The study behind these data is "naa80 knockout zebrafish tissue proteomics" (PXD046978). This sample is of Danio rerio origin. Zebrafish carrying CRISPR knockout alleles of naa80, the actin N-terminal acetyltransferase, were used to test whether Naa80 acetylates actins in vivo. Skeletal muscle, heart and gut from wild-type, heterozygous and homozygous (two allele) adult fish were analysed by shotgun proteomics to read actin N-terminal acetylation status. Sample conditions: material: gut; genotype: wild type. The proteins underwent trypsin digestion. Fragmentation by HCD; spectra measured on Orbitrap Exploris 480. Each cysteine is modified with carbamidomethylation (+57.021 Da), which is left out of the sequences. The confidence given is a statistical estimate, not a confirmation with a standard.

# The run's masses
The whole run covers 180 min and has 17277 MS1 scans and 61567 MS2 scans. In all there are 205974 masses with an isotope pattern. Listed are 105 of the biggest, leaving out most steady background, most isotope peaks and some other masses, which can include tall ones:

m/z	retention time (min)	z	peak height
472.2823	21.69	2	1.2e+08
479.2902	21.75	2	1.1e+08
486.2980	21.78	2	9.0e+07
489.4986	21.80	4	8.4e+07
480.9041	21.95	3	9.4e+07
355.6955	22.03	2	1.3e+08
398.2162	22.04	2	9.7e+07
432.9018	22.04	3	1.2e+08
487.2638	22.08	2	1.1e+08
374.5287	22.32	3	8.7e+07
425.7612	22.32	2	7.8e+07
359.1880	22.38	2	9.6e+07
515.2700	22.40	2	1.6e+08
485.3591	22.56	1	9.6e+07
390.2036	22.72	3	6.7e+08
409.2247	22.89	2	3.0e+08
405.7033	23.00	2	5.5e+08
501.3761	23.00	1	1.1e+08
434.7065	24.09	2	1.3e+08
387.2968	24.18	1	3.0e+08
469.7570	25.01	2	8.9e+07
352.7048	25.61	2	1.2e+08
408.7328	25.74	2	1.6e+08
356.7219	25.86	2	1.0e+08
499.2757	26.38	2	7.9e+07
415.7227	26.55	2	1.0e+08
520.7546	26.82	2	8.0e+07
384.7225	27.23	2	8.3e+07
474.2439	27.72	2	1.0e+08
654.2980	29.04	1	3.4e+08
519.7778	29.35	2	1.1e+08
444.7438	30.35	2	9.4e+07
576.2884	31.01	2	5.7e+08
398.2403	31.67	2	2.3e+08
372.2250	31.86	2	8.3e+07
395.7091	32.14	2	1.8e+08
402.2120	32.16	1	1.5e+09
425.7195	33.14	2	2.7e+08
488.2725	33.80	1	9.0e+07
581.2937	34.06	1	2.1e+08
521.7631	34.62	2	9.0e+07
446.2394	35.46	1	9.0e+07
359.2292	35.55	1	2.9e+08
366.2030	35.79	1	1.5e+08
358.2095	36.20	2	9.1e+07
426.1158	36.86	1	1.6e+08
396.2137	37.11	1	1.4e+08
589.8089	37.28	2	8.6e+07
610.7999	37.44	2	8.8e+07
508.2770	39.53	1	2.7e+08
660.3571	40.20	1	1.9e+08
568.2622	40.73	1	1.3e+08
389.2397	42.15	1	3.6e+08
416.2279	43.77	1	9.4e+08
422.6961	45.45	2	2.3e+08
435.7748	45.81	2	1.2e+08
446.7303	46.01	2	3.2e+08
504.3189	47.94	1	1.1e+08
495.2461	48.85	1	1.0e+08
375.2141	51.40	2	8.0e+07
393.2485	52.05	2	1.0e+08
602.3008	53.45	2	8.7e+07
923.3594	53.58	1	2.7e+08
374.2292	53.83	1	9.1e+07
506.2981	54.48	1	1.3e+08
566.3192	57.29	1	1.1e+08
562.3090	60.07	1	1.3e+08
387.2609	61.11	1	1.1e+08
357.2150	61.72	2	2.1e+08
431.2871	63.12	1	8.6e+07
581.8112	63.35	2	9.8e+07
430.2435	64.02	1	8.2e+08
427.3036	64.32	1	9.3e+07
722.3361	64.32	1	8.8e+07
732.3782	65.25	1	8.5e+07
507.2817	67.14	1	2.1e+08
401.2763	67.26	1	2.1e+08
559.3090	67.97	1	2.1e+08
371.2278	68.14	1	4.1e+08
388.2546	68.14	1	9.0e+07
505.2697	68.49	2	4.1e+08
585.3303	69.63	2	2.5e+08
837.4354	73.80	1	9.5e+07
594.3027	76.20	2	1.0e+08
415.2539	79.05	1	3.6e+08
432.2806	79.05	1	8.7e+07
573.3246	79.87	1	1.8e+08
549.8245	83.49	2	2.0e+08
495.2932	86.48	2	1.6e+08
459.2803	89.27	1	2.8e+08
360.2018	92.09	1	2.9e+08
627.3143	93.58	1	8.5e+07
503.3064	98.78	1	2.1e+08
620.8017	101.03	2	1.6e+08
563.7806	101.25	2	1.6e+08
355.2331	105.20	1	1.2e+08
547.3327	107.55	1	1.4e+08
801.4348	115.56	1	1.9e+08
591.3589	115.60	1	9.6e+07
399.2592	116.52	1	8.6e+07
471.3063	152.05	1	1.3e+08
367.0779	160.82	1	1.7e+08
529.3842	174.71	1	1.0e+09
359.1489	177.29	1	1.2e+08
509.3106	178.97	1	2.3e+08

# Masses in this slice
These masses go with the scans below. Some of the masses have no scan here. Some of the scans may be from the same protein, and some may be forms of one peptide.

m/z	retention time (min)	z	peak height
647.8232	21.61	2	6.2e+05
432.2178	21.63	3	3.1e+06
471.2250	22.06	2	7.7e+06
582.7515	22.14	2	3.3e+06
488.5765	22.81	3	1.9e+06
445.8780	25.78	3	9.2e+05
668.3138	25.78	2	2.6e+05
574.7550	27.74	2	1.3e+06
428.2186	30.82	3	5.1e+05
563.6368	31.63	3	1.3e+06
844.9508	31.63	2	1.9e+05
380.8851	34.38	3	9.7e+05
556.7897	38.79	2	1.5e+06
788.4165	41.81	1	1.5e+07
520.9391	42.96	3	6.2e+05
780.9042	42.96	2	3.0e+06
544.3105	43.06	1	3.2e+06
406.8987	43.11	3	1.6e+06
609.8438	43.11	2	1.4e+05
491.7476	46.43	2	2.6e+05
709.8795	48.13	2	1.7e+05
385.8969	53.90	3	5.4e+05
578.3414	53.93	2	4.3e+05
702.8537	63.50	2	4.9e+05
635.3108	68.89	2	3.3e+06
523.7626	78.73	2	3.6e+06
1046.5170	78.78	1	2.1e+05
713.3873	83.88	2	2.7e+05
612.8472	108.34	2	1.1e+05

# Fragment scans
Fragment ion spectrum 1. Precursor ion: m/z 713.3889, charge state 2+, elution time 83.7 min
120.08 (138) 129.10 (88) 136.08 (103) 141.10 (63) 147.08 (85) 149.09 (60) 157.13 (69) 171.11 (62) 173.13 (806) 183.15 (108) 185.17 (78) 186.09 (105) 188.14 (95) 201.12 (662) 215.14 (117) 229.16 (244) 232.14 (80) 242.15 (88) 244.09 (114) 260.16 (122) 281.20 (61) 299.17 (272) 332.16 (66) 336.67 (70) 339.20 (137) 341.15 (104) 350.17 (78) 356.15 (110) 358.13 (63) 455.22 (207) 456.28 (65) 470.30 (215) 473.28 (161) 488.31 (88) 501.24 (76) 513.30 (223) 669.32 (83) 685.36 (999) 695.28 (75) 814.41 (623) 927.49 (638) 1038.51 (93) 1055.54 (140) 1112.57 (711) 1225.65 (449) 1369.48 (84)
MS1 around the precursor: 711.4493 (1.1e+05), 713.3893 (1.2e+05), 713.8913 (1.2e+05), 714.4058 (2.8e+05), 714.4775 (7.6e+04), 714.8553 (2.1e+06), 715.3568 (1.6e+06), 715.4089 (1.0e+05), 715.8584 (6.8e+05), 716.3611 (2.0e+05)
Assignment: TVLGQIEPDQLGR (0.99)
Protein: N-acetyltaurine hydrolase (pter, Q0P3Z2)
Identified fragments:
171.11  LG internal
173.13  a2
186.09  GQ internal
201.12  b2
232.14  y2
242.15  QI internal
244.09  DQ internal
299.17  LGQ internal
341.15  PDQ internal
455.22  IEPD internal
473.28  y4
685.36  y6
814.41  y7
927.49  y8
1038.51  y9-NH3
1055.54  y9
1112.57  y10
1225.65  y11

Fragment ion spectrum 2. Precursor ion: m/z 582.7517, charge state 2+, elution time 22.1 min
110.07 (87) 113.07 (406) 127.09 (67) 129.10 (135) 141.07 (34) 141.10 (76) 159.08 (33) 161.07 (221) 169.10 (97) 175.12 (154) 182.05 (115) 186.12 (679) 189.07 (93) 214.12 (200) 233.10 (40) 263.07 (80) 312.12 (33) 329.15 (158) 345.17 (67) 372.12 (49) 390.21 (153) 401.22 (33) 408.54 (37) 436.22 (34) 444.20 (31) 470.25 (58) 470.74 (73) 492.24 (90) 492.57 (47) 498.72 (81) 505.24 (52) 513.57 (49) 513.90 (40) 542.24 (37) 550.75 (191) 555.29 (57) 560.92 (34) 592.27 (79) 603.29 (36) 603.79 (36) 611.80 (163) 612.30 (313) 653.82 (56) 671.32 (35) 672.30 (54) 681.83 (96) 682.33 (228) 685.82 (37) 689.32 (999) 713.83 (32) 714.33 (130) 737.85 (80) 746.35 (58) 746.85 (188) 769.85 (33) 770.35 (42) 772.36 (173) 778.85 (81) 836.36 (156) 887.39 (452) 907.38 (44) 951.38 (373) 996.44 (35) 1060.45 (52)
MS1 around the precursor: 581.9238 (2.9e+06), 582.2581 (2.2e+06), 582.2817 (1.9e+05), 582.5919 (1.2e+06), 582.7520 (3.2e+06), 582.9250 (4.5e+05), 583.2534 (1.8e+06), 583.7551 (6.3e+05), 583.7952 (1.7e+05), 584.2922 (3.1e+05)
Assignment: NVDM[+15.9949]PSDSQR (0.99)
Protein: N-acetyltaurine hydrolase (pter, Q0P3Z2)
Identified fragments:
175.12  y1
186.12  a2
214.12  b2
312.12  b3-NH3
329.15  b3
345.17  y6++
390.21  y3
505.24  y4
550.75  precursor-CH4SO++
592.27  y5
671.32  y6-H2O
672.30  y6-NH3
689.32  y6
772.36  y7-CH4SO
836.36  y7
887.39  y8-CH4SO
951.38  y8

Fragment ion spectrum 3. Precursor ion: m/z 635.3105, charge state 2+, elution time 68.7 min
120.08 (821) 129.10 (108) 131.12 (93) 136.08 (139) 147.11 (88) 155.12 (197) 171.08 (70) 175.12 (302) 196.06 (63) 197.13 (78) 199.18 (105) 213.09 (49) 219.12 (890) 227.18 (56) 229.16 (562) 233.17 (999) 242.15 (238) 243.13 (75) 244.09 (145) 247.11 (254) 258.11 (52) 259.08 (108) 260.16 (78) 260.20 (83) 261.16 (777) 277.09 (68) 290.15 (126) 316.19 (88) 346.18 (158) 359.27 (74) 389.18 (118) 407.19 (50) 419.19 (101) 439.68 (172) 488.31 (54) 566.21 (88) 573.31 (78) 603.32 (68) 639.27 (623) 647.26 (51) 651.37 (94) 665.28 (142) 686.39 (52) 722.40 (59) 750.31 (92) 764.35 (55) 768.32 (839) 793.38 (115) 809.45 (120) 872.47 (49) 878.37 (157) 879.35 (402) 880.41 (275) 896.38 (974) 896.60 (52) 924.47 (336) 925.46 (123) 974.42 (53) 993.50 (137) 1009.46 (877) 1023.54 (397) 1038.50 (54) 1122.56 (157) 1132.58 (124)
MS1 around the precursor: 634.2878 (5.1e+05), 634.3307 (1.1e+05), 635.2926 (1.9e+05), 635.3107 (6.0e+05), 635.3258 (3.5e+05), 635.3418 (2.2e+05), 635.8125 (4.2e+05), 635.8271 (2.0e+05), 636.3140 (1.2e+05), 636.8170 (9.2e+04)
Assignment: FLIQEGYEDR (0.99)
Protein: N-acetyltaurine hydrolase (pter, Q0P3Z2)
Identified fragments:
120.08  F immonium
136.08  Y immonium
175.12  y1
199.18  LI-CO internal
227.18  LI internal
233.17  a2
242.15  IQ internal
258.11  QE internal
261.16  b2
290.15  y2
419.19  y3
439.68  y7-H2O++
639.27  y5
750.31  y6-H2O
768.32  y6
878.37  y7-H2O
879.35  y7-NH3
896.38  y7
1009.46  y8
Probable second peptide in the scan: M[+15.9949]VVDSAYEVIK (2+, m/z 635.33): y1 147.11, b2 247.11, y2 260.20, b3 346.18, y3 359.27, y4 488.31, y5 651.37, y6 722.40, y7 809.45, y8 924.47, y9 1023.54

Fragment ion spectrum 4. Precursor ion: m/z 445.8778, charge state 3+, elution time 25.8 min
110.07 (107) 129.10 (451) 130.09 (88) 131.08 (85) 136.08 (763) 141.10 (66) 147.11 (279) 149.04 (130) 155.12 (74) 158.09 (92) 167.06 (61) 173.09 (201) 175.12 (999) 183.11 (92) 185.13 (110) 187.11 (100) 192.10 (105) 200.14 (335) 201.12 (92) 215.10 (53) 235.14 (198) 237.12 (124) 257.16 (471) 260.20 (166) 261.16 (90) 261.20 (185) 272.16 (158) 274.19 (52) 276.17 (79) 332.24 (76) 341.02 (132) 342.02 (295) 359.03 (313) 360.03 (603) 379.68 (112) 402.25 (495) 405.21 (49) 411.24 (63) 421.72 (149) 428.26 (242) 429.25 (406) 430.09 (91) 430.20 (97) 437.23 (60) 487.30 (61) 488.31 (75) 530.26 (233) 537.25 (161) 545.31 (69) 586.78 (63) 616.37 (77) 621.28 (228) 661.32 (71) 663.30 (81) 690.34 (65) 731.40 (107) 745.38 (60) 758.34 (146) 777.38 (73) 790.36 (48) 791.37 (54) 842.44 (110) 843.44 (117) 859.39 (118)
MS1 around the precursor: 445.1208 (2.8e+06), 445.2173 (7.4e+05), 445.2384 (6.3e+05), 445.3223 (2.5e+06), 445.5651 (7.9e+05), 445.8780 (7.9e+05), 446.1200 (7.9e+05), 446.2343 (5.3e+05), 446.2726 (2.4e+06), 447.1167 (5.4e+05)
Assignment: YVDVTHSEETR (0.99)
Protein: N-acetyltaurine hydrolase (pter, Q0P3Z2)
Identified fragments:
110.07  H immonium
136.08  Y immonium
158.09  y1-NH3
175.12  y1
235.14  a2
276.17  y2
379.68  y6++
405.21  y3
430.20  y7++
537.25  y9++
586.78  y10++
621.28  y5
758.34  y6
859.39  y7

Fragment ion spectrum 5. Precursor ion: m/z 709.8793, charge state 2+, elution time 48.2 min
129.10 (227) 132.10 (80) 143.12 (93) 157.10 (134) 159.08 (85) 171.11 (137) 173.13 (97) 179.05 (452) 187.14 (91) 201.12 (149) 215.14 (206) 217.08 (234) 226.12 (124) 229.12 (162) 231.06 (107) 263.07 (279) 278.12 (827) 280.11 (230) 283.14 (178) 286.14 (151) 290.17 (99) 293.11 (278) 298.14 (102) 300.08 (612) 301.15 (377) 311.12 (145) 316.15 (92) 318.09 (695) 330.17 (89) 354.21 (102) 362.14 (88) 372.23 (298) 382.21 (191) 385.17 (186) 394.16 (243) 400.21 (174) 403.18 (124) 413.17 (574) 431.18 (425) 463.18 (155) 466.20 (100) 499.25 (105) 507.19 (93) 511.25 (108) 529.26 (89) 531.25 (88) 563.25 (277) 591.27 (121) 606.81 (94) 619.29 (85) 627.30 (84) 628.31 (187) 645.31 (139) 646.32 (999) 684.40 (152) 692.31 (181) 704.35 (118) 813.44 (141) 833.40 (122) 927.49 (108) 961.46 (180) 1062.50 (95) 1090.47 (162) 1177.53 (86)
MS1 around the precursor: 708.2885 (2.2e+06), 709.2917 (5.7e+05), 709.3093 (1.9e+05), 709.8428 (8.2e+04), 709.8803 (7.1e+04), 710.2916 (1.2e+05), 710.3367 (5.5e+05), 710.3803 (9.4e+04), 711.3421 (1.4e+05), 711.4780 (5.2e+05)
Assignment: KAGGGTIVENTTTGI (0.70)
Protein: N-acetyltaurine hydrolase (pter, Q0P3Z2), if the peptide is right
Identified fragments:
132.10  y1
171.11  y2-H2O
290.17  y3
606.81  b13-H2O++
684.40  b8
813.44  b9
927.49  b10

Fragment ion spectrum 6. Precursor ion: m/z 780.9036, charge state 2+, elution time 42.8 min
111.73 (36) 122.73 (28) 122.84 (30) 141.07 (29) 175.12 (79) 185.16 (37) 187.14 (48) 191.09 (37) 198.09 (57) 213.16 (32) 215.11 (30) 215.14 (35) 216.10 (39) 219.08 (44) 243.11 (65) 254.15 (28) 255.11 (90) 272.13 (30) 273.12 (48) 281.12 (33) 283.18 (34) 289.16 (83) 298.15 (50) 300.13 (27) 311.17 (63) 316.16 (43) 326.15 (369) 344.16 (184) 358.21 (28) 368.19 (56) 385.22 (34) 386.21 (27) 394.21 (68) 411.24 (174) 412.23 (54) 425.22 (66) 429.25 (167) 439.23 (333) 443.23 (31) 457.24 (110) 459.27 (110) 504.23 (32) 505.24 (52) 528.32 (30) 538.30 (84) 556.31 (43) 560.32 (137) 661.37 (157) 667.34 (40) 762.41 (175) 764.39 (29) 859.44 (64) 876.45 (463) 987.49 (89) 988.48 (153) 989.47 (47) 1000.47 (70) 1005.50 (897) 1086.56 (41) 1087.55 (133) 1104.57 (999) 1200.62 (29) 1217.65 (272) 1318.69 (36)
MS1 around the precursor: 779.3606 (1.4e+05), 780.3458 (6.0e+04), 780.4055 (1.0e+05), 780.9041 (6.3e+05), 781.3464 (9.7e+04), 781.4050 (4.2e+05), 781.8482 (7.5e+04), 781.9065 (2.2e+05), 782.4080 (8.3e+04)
Assignment: AGGGTIVENTTTGINR (0.99)
Protein: N-acetyltaurine hydrolase (pter, Q0P3Z2)
Identified fragments:
175.12  y1
185.16  IV-CO internal
187.14  TI-CO internal
198.09  NT-H2O internal
213.16  IV internal
215.11  a4
215.14  TI internal
216.10  NT internal
243.11  b4
272.13  y2-NH3
273.12  GGGT internal
289.16  y2
316.16  a5
326.15  b5-H2O
344.16  b5
385.22  y3-NH3
386.21  TGIN internal
429.25  a6
439.23  b6-H2O
457.24  b6
459.27  y4
528.32  a7
538.30  b7-H2O
556.31  b7
560.32  y5
661.37  y6
667.34  b8-H2O
762.41  y7
859.44  y8-NH3
876.45  y8
987.49  y9-H2O
1005.50  y9
1086.56  y10-H2O
1087.55  y10-NH3
1104.57  y10
1200.62  y11-NH3
1217.65  y11
1318.69  y12

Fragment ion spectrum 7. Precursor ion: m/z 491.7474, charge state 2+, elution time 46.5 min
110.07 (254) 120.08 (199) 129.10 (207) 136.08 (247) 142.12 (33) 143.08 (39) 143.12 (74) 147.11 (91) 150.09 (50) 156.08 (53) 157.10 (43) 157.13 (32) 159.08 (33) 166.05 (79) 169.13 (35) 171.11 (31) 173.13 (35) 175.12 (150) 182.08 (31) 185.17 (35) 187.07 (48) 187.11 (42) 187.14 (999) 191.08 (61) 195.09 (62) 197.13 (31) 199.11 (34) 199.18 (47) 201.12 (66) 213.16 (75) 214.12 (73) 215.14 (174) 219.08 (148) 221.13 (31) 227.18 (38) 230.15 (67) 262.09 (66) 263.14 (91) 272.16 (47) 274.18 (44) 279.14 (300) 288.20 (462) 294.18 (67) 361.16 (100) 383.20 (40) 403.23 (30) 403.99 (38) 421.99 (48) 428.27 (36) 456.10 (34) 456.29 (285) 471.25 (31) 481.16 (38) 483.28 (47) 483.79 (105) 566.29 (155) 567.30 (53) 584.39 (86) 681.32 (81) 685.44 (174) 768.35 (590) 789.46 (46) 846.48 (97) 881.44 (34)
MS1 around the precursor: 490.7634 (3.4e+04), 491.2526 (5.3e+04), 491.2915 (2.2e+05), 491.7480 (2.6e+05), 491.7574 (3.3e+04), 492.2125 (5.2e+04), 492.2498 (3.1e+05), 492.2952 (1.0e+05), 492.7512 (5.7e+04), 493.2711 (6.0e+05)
Assignment: TLSDYDIR (0.99)
Protein: Casein kinase II subunit alpha isoform X1 (csnk2a1, A0AC58HFB8)
Identified fragments:
136.08  Y immonium
173.13  LS-CO internal
175.12  y1
187.14  a2
197.13  b2-H2O
201.12  LS internal
215.14  b2
274.18  a3
288.20  y2
403.23  y3
566.29  y4
681.32  y5
768.35  y6
881.44  y7

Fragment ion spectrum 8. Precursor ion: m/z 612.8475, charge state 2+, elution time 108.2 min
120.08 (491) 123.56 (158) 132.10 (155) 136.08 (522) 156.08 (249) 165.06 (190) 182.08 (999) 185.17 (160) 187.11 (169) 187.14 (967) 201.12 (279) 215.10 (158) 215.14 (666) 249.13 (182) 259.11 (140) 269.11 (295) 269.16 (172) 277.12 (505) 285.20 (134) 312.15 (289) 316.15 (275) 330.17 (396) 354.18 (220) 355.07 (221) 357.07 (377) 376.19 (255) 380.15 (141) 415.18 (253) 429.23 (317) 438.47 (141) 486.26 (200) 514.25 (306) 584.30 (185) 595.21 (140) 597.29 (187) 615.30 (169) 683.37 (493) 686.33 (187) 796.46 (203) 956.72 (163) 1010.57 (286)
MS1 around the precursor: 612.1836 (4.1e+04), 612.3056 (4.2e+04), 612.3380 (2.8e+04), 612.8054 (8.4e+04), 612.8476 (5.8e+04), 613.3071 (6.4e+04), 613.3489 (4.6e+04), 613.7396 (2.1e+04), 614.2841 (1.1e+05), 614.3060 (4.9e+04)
Assignment: LTDVIVSEVLH (0.99)
Protein: N-acetyltaurine hydrolase (pter, Q0P3Z2)
Identified fragments:
156.08  y1
187.14  a2
215.14  b2
269.16  y2
312.15  b3-H2O
316.15  TDV internal
330.17  b3
429.23  b4
584.30  y5
683.37  y6
796.46  y7

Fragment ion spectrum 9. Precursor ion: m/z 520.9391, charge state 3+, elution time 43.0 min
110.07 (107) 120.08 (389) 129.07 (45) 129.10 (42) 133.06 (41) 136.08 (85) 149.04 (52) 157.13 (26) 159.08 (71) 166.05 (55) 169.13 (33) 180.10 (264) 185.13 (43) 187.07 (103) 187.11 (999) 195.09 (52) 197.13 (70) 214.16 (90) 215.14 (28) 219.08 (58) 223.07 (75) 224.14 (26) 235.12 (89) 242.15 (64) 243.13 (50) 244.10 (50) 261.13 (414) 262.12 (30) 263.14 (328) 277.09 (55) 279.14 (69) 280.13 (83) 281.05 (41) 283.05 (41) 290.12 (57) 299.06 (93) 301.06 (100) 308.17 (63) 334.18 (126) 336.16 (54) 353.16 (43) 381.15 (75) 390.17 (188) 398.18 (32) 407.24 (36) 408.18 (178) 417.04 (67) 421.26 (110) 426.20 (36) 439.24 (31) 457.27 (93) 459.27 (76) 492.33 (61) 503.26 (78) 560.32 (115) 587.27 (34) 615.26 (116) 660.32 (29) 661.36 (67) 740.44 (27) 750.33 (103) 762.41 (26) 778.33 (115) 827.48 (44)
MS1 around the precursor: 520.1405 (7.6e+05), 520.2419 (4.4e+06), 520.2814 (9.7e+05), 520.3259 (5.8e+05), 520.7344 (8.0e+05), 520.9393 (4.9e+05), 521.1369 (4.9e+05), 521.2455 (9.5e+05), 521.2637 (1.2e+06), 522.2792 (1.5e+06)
The same neutral mass as scan 6, at another charge and at about the same time. The peaks in common include that scan's y4, y5, y6 and y7.
Assignment: AGGGTIVENTTTGINR (0.90)
Protein: N-acetyltaurine hydrolase (pter, Q0P3Z2)
Identified fragments:
129.07  b2
459.27  y4
560.32  y5
661.36  y6
762.41  y7

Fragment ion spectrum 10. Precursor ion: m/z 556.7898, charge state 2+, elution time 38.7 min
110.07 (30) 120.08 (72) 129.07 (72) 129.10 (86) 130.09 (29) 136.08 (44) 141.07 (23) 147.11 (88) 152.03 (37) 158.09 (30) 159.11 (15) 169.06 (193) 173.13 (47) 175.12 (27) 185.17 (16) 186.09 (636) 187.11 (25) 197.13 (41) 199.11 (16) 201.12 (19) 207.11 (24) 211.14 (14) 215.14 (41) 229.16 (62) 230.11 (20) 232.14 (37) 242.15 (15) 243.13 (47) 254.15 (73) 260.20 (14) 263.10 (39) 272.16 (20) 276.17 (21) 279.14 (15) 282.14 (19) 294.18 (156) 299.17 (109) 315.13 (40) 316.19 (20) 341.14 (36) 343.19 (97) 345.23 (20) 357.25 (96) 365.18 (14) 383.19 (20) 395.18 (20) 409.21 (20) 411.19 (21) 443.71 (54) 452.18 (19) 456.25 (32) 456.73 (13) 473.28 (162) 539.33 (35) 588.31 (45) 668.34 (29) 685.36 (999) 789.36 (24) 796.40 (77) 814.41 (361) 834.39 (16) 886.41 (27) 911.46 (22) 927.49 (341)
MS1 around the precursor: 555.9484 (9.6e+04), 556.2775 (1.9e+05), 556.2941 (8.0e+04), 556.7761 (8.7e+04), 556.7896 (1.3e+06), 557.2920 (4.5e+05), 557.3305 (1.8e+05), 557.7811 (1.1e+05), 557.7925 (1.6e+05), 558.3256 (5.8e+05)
Against scan 1, the neutral mass is about 313.20 Da lighter. The peaks in common include scan 1's y2, y4, y6, y7 and y8.
Assignment: GQIEPDQLGR (0.99)
Protein: N-acetyltaurine hydrolase (pter, Q0P3Z2)
Identified fragments:
158.09  a2
169.06  b2-NH3
175.12  y1
186.09  b2
215.14  IE-CO internal
232.14  y2
242.15  QI internal
243.13  IE internal
282.14  b3-NH3
299.17  b3
341.14  PDQ internal
343.19  y6++
345.23  y3
411.19  b4-NH3
473.28  y4
588.31  y5
685.36  y6
796.40  y7-H2O
814.41  y7
927.49  y8

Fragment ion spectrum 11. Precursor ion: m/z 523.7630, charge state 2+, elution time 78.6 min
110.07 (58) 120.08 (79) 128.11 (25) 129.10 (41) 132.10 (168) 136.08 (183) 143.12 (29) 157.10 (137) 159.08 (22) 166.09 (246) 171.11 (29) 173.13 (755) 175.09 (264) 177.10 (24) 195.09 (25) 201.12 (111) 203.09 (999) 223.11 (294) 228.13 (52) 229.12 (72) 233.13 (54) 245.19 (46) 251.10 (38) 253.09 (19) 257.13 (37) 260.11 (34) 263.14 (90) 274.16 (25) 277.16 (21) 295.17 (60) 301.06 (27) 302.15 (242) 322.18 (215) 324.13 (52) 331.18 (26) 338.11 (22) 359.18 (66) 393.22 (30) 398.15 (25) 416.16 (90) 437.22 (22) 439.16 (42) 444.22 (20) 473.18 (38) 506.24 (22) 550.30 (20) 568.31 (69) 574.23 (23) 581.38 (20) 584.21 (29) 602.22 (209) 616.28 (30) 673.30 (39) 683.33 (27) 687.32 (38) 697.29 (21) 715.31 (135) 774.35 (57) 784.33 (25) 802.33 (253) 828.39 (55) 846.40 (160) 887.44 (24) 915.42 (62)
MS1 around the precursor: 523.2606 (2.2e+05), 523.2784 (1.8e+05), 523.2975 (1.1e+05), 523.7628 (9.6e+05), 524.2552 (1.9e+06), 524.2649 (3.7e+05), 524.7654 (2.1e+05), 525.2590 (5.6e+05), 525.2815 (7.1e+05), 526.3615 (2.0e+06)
Assignment: SIYDHGELL (0.99)
Protein: N-acetyltaurine hydrolase (pter, Q0P3Z2)
Identified fragments:
110.07  H immonium
132.10  y1
136.08  Y immonium
173.13  a2
201.12  b2
245.19  y2
324.13  HGE internal
416.16  YDH internal
437.22  HGEL internal
439.16  DHGE internal
473.18  YDHG internal
550.30  y5-H2O
568.31  y5
616.28  b5
673.30  b6
683.33  y6
774.35  a7
784.33  b7-H2O
802.33  b7
828.39  y7-H2O
846.40  y7
915.42  b8

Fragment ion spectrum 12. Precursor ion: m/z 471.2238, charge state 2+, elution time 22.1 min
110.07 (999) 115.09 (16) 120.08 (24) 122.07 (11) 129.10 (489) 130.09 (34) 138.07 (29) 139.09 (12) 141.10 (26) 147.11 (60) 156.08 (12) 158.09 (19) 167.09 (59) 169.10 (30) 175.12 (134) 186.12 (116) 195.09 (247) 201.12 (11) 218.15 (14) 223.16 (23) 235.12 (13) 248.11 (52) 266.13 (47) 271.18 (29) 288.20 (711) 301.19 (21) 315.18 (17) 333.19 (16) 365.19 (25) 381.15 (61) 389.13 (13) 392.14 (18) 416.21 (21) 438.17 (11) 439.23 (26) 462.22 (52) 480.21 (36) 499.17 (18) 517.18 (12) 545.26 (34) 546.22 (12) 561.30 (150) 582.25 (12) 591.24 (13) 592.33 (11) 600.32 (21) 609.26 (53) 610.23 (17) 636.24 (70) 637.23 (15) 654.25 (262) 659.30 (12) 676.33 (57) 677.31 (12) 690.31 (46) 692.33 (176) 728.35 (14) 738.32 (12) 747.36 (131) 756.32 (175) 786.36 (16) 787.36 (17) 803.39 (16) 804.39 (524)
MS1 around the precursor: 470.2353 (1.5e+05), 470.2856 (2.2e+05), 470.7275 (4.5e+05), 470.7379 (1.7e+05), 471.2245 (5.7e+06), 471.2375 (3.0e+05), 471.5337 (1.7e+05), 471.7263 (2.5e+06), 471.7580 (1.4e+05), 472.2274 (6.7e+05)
Assignment: HGADGTDIR (0.90)
Protein: N-acetyltaurine hydrolase (pter, Q0P3Z2)
Identified fragments:
110.07  H immonium
158.09  y1-NH3
167.09  a2
175.12  y1
195.09  b2
248.11  b3-H2O
266.13  b3
271.18  y2-NH3
288.20  y2
381.15  b4
389.13  DGTD internal
438.17  b5
462.22  precursor-H2O++
561.30  y5
636.24  b7-H2O
654.25  b7
659.30  y6-NH3
676.33  y6
747.36  y7
787.36  y8-NH3
804.39  y8

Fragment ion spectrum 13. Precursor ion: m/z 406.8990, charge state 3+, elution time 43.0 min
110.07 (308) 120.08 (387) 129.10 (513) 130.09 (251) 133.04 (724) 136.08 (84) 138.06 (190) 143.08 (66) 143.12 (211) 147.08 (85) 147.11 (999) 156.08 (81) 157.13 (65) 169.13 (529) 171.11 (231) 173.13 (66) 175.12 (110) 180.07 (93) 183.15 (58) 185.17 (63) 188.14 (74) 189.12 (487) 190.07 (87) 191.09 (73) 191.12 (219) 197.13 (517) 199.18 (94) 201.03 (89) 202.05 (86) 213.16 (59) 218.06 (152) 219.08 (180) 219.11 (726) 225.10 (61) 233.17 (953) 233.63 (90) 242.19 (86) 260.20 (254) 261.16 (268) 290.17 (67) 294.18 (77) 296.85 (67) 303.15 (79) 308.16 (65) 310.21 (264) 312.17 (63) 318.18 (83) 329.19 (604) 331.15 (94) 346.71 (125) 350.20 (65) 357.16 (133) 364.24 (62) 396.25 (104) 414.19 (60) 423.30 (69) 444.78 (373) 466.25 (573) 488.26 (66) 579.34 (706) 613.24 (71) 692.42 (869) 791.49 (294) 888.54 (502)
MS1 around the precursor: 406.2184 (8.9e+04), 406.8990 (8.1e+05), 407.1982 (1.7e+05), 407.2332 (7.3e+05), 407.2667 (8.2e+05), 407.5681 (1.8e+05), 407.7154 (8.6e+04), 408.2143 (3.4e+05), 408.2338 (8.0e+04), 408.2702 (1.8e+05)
Assignment: LGCPVIIHPGR (0.99)
Protein: N-acetyltaurine hydrolase (pter, Q0P3Z2)
Identified fragments:
110.07  H immonium
133.04  C(cam) immonium
143.12  a2
171.11  b2
175.12  y1
233.63  y4++
290.17  y5++
296.85  y8+++
303.15  a3
310.21  PVI internal
312.17  y3-NH3
329.19  y3
331.15  b3
346.71  y6++
357.16  CPV internal
364.24  IIH internal
396.25  y7++
423.30  PVII internal
444.78  y8++
466.25  y4
579.34  y5
692.42  y6
791.49  y7
888.54  y8

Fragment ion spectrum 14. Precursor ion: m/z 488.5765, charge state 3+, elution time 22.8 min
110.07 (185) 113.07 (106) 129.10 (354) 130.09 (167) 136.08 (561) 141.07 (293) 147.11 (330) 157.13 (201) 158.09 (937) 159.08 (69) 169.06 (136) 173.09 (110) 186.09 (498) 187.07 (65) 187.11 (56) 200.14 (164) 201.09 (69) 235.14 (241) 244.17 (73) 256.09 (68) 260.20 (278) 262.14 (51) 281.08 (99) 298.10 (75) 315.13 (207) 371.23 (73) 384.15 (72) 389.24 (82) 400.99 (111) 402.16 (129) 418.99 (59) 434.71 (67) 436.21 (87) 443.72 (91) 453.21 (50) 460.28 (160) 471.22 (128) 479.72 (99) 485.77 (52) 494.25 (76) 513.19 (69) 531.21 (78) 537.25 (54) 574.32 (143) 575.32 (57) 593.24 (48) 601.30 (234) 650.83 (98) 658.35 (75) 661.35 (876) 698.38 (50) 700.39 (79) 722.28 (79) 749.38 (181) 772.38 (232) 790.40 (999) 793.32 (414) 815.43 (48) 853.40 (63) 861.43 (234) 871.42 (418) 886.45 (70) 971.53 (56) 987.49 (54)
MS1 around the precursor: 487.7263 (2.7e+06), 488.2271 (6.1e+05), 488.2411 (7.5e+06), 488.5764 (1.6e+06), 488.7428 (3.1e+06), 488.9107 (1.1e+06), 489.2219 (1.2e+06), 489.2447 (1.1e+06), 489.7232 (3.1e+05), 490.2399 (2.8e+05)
Against scan 4, this peptide measures about 128.10 Da heavier. Shifted by that mass, divided by the ion's charge: scan 4's y5 to 749.38 (y6 here), y6 to 886.45 (y7 here), y6++ to 443.72 (y7++ here), y7 to 987.49 (y8 here), y7++ to 494.25 (y8++ here).
Assignment: YVDVTHSEETRK (0.90)
Protein: N-acetyltaurine hydrolase (pter, Q0P3Z2)
Identified fragments:
110.07  H immonium
129.10  y1-H2O
130.09  y1-NH3
136.08  Y immonium
147.11  y1
235.14  a2
434.71  y7-H2O++
443.72  y7++
453.21  DVTH internal
494.25  y8++
601.30  y10++
650.83  y11++
749.38  y6
886.45  y7
987.49  y8

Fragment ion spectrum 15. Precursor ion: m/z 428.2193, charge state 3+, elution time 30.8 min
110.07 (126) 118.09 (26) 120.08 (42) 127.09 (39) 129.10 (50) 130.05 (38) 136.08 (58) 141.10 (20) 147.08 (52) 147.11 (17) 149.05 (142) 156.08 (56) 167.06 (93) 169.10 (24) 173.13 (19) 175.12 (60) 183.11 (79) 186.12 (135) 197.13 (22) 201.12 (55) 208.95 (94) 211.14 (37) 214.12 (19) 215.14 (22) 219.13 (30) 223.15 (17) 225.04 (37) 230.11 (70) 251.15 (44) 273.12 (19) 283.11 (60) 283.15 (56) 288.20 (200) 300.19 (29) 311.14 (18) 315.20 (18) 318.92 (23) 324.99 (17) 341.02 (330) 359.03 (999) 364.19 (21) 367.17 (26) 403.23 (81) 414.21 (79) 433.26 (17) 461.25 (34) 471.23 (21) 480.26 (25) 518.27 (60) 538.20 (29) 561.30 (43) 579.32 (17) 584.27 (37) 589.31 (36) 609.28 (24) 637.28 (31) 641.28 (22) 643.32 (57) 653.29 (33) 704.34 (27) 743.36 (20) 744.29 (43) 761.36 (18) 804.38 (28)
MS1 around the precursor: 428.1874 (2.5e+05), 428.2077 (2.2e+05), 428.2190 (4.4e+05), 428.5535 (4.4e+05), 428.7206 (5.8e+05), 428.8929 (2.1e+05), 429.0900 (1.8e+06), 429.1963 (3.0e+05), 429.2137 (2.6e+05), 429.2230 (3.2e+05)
Relative to scan 12, the neutral mass is about 341.20 Da heavier. Shared peaks include scan 12's y1, y2, y5 and y8.
Assignment: EVLHGADGTDIR (0.99)
Protein: N-acetyltaurine hydrolase (pter, Q0P3Z2)
Identified fragments:
110.07  H immonium
175.12  y1
201.12  a2
288.20  y2
403.23  y3
461.25  b4-H2O
471.23  y9++
518.27  b5-H2O
561.30  y5
589.31  b6-H2O
704.34  b7-H2O
761.36  b8-H2O
804.38  y8

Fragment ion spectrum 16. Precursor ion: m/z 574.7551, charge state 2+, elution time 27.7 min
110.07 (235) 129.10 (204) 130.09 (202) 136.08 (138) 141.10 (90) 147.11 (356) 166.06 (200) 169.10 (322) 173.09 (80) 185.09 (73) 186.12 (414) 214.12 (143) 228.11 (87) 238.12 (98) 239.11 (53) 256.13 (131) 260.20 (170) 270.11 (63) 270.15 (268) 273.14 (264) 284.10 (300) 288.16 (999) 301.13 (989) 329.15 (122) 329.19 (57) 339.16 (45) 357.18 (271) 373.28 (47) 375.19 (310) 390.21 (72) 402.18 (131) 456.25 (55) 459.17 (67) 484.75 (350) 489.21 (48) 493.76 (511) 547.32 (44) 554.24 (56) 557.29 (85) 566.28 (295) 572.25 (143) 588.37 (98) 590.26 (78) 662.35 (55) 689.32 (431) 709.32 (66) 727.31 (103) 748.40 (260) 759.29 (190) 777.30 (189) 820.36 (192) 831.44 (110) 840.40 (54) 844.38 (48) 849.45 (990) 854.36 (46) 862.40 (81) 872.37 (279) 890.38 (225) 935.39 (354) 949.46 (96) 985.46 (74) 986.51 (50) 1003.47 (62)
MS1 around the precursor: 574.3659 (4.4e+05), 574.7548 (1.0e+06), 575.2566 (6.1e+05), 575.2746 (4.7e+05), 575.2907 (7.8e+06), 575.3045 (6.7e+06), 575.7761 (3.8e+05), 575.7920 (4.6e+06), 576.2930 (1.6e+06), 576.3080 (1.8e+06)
Against scan 2, this peptide measures about 15.99 Da lighter. The peaks in common include scan 2's b2, b3, y3 and y6. Shifted by that mass: scan 2's y7 to 820.36, y8 to 935.39.
Assignment: NVDMPSDSQR (0.90)
Protein: N-acetyltaurine hydrolase (pter, Q0P3Z2)
Identified fragments:
186.12  a2
214.12  b2
329.15  b3
390.21  y3
689.32  y6
820.36  y7
935.39  y8

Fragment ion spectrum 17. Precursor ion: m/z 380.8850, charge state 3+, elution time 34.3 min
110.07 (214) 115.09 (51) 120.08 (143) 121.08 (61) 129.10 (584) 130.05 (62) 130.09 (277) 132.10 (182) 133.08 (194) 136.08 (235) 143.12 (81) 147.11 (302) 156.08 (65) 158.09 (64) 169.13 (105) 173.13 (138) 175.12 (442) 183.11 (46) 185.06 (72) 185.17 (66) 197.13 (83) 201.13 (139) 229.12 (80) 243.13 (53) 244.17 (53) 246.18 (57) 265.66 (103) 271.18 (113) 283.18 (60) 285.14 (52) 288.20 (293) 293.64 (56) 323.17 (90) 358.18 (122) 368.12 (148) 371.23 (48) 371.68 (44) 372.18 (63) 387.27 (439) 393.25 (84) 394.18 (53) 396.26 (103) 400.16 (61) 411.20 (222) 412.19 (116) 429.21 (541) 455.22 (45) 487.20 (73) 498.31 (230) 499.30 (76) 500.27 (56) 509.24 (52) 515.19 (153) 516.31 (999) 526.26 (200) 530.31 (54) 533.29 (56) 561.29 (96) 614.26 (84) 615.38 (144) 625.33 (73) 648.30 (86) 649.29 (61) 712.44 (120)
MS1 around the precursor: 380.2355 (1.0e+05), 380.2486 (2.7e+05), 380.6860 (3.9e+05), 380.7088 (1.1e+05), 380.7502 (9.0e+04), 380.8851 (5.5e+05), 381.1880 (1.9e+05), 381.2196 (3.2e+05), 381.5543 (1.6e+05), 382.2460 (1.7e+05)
Assignment: DNKAPVEVIR (0.99)
Protein: a variant or close relative of N-acetyltaurine hydrolase (pter, Q0P3Z2)
Identified fragments:
158.09  y1-NH3
169.13  PV-CO internal
175.12  y1
197.13  PV internal
201.13  VE-CO internal
229.12  VE internal
271.18  y2-NH3
288.20  y2
358.18  b3
387.27  y3
396.26  KAPV internal
411.20  b4-H2O
412.19  b4-NH3
429.21  b4
498.31  y4-H2O
509.24  b5-NH3
516.31  y4
526.26  b5
615.38  y5
625.33  b6
712.44  y6

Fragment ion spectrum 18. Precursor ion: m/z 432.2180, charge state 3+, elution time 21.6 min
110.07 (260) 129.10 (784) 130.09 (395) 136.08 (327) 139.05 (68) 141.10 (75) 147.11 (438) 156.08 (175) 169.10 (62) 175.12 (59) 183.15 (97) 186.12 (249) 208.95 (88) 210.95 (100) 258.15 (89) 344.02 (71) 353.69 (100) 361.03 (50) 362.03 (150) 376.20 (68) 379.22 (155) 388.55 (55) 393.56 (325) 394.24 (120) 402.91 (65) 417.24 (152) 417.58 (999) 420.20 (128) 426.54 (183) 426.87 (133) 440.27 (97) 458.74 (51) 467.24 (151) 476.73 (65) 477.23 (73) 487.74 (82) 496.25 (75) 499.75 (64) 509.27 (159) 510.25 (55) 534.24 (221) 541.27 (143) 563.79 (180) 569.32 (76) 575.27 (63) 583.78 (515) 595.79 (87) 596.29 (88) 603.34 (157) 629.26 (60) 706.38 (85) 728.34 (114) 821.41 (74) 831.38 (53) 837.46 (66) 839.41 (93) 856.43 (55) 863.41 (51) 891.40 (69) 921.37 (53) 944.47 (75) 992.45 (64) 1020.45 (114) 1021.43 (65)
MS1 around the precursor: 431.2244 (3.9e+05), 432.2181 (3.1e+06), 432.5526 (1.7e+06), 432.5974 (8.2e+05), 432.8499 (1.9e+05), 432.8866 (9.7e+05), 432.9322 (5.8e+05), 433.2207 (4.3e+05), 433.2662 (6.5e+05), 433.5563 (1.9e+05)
Assignment: NVM[+15.9949]IDHEHRK (0.99)
Protein: Casein kinase II subunit alpha isoform X1 (csnk2a1, A0AC58HFB8)
Identified fragments:
110.07  H immonium
129.10  y1-H2O
130.09  y1-NH3
147.11  y1
186.12  a2
353.69  y5++
426.54  precursor-NH3+++
440.27  y3
458.74  y7-H2O++
509.27  y8-CH4SO++
541.27  y8++
569.32  y4
706.38  y5
821.41  y6

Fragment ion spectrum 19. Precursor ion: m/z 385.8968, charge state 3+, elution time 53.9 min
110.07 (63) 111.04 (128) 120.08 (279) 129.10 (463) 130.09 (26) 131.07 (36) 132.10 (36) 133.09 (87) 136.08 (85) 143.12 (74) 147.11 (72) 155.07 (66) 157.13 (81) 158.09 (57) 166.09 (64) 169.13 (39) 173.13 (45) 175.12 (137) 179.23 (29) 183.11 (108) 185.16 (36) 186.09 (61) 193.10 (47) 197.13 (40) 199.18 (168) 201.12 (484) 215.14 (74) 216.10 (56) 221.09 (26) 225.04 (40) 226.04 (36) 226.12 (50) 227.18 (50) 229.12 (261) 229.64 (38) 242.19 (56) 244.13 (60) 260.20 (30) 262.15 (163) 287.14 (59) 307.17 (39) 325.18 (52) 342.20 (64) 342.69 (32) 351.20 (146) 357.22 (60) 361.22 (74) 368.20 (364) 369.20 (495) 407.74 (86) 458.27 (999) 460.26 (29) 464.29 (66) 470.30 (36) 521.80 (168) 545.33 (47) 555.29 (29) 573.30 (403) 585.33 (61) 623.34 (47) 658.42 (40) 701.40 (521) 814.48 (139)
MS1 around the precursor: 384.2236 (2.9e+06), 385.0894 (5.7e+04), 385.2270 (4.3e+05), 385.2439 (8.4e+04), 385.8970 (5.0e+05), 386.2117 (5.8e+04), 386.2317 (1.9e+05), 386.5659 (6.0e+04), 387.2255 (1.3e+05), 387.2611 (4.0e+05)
Assignment: LDIIKDPVSR (0.99)
Protein: Casein kinase II subunit alpha isoform X1 (csnk2a1, A0AC58HFB8)
Identified fragments:
158.09  y1-NH3
169.13  PV-CO internal
175.12  y1
197.13  PV internal
199.18  II-CO internal
201.12  a2
227.18  II internal
229.12  b2
229.64  y4++
242.19  IK internal
262.15  y2
342.20  b3
342.69  y6-NH3++
351.20  y6++
357.22  IKD internal
361.22  y3
407.74  y7++
458.27  y4
464.29  y8++
470.30  DIIK internal
521.80  y9++
555.29  y5-H2O
573.30  y5
701.40  y6
814.48  y7

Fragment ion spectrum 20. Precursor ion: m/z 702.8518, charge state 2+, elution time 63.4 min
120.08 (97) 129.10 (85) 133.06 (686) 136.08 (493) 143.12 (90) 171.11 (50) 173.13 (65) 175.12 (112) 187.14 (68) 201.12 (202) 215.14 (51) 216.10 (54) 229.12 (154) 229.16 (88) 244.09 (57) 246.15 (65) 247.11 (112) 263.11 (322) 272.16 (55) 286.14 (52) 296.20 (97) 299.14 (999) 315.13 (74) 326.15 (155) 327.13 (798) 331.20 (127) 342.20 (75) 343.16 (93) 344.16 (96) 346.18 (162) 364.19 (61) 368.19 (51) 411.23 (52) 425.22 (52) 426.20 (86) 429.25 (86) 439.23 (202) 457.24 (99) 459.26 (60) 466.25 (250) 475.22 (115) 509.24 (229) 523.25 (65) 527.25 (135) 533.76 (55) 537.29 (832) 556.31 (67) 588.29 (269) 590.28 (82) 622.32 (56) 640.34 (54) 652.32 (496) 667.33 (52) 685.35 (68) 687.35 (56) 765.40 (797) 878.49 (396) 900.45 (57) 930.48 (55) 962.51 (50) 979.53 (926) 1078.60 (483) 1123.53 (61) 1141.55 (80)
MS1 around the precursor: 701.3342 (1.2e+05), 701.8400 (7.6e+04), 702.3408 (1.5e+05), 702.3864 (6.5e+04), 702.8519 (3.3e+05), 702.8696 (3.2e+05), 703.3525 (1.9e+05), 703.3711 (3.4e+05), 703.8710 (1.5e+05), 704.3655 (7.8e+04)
Against scan 6, the neutral mass is about 156.10 Da lighter. Shared peaks include scan 6's b5, b6 and b7. Shifted by that mass: that scan's y2 to 133.06 (y1 here).
Assignment: AGGGTIVENTTTGIN (0.99)
Protein: N-acetyltaurine hydrolase (pter, Q0P3Z2)
Identified fragments:
133.06  y1
229.12  y2-NH3
246.15  y2
286.14  y3-NH3
326.15  b5-H2O
344.16  b5
429.25  a6
439.23  b6-H2O
457.24  b6
556.31  b7
667.33  b8-H2O
685.35  b8
1141.55  b13-H2O

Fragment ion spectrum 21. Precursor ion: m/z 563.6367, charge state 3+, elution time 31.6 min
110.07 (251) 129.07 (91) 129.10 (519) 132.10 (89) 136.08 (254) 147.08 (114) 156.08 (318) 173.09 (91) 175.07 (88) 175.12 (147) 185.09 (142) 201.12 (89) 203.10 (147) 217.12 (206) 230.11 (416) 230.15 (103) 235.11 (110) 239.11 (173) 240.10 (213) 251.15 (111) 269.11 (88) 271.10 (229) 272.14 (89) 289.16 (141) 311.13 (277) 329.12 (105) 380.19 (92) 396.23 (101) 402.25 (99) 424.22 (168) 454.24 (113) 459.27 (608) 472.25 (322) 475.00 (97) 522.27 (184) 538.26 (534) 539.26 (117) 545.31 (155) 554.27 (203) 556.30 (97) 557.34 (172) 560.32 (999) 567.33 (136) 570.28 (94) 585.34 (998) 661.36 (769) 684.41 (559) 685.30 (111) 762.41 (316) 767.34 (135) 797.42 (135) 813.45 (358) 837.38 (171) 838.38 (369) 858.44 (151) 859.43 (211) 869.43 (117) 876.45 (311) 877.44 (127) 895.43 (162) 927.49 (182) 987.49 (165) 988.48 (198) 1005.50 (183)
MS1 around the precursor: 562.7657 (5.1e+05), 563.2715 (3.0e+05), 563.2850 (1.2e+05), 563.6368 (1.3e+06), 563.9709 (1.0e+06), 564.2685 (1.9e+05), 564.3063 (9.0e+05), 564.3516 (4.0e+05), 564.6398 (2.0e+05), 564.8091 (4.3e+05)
Relative to scan 9, the neutral mass is about 128.09 Da heavier. Recurring here: that scan's y4, y5, y6 and y7.
Assignment: KAGGGTIVENTTTGINR (0.99)
Protein: N-acetyltaurine hydrolase (pter, Q0P3Z2)
Identified fragments:
129.07  AG internal
175.12  y1
185.09  TT-H2O internal
203.10  TT internal
272.14  y2-NH3
289.16  y2
402.25  y3
454.24  b6-H2O
459.27  y4
472.25  b6
556.30  b12-H2O++
557.34  a7
560.32  y5
567.33  b7-H2O
585.34  b7
661.36  y6
684.41  b8
762.41  y7
813.45  b9
858.44  y8-H2O
859.43  y8-NH3
876.45  y8
927.49  b10
987.49  y9-H2O
988.48  y9-NH3
1005.50  y9

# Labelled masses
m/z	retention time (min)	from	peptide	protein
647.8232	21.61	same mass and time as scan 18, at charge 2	NVM[+15.9949]IDHEHRK	csnk2a1
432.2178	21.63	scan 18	NVM[+15.9949]IDHEHRK	csnk2a1
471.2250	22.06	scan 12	HGADGTDIR	pter
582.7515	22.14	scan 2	NVDM[+15.9949]PSDSQR	pter
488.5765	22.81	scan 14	YVDVTHSEETRK	pter
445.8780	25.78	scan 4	YVDVTHSEETR	pter
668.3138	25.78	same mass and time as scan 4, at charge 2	YVDVTHSEETR	pter
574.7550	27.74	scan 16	NVDMPSDSQR	pter
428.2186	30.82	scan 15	EVLHGADGTDIR	pter
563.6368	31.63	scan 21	KAGGGTIVENTTTGINR	pter
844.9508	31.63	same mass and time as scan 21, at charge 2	KAGGGTIVENTTTGINR	pter
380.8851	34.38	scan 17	DNKAPVEVIR	a variant or close relative of pter
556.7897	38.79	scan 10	GQIEPDQLGR	pter
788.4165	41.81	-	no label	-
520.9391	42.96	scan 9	AGGGTIVENTTTGINR	pter
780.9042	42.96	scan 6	AGGGTIVENTTTGINR	pter
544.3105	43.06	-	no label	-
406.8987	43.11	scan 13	LGCPVIIHPGR	pter
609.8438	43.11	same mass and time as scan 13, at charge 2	LGCPVIIHPGR	pter
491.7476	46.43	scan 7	TLSDYDIR	csnk2a1
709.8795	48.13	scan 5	KAGGGTIVENTTTGI (uncertain)	pter, if the peptide is right
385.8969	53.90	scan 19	LDIIKDPVSR	csnk2a1
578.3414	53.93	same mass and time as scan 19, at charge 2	LDIIKDPVSR	csnk2a1
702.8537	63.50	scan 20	AGGGTIVENTTTGIN	pter
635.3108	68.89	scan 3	FLIQEGYEDR	pter
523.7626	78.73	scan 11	SIYDHGELL	pter
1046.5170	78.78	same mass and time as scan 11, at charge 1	SIYDHGELL	pter
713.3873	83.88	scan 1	TVLGQIEPDQLGR	pter
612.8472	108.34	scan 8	LTDVIVSEVLH	pter

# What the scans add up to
- Scans 1, 2, 3, 4, 6, 8, 9, 10, 11, 12, 13, 14, 15, 16, 17, 20 and 21: 15 peptides of N-acetyltaurine hydrolase (pter, Q0P3Z2) or of its close relatives. Scan 5 may belong here too.
- Scans 7, 18 and 19: 3 peptides of Casein kinase II subunit alpha isoform X1 (csnk2a1, A0AC58HFB8). These scans cover residues 98-107, 127-134 and 161-170 of its 395 residues.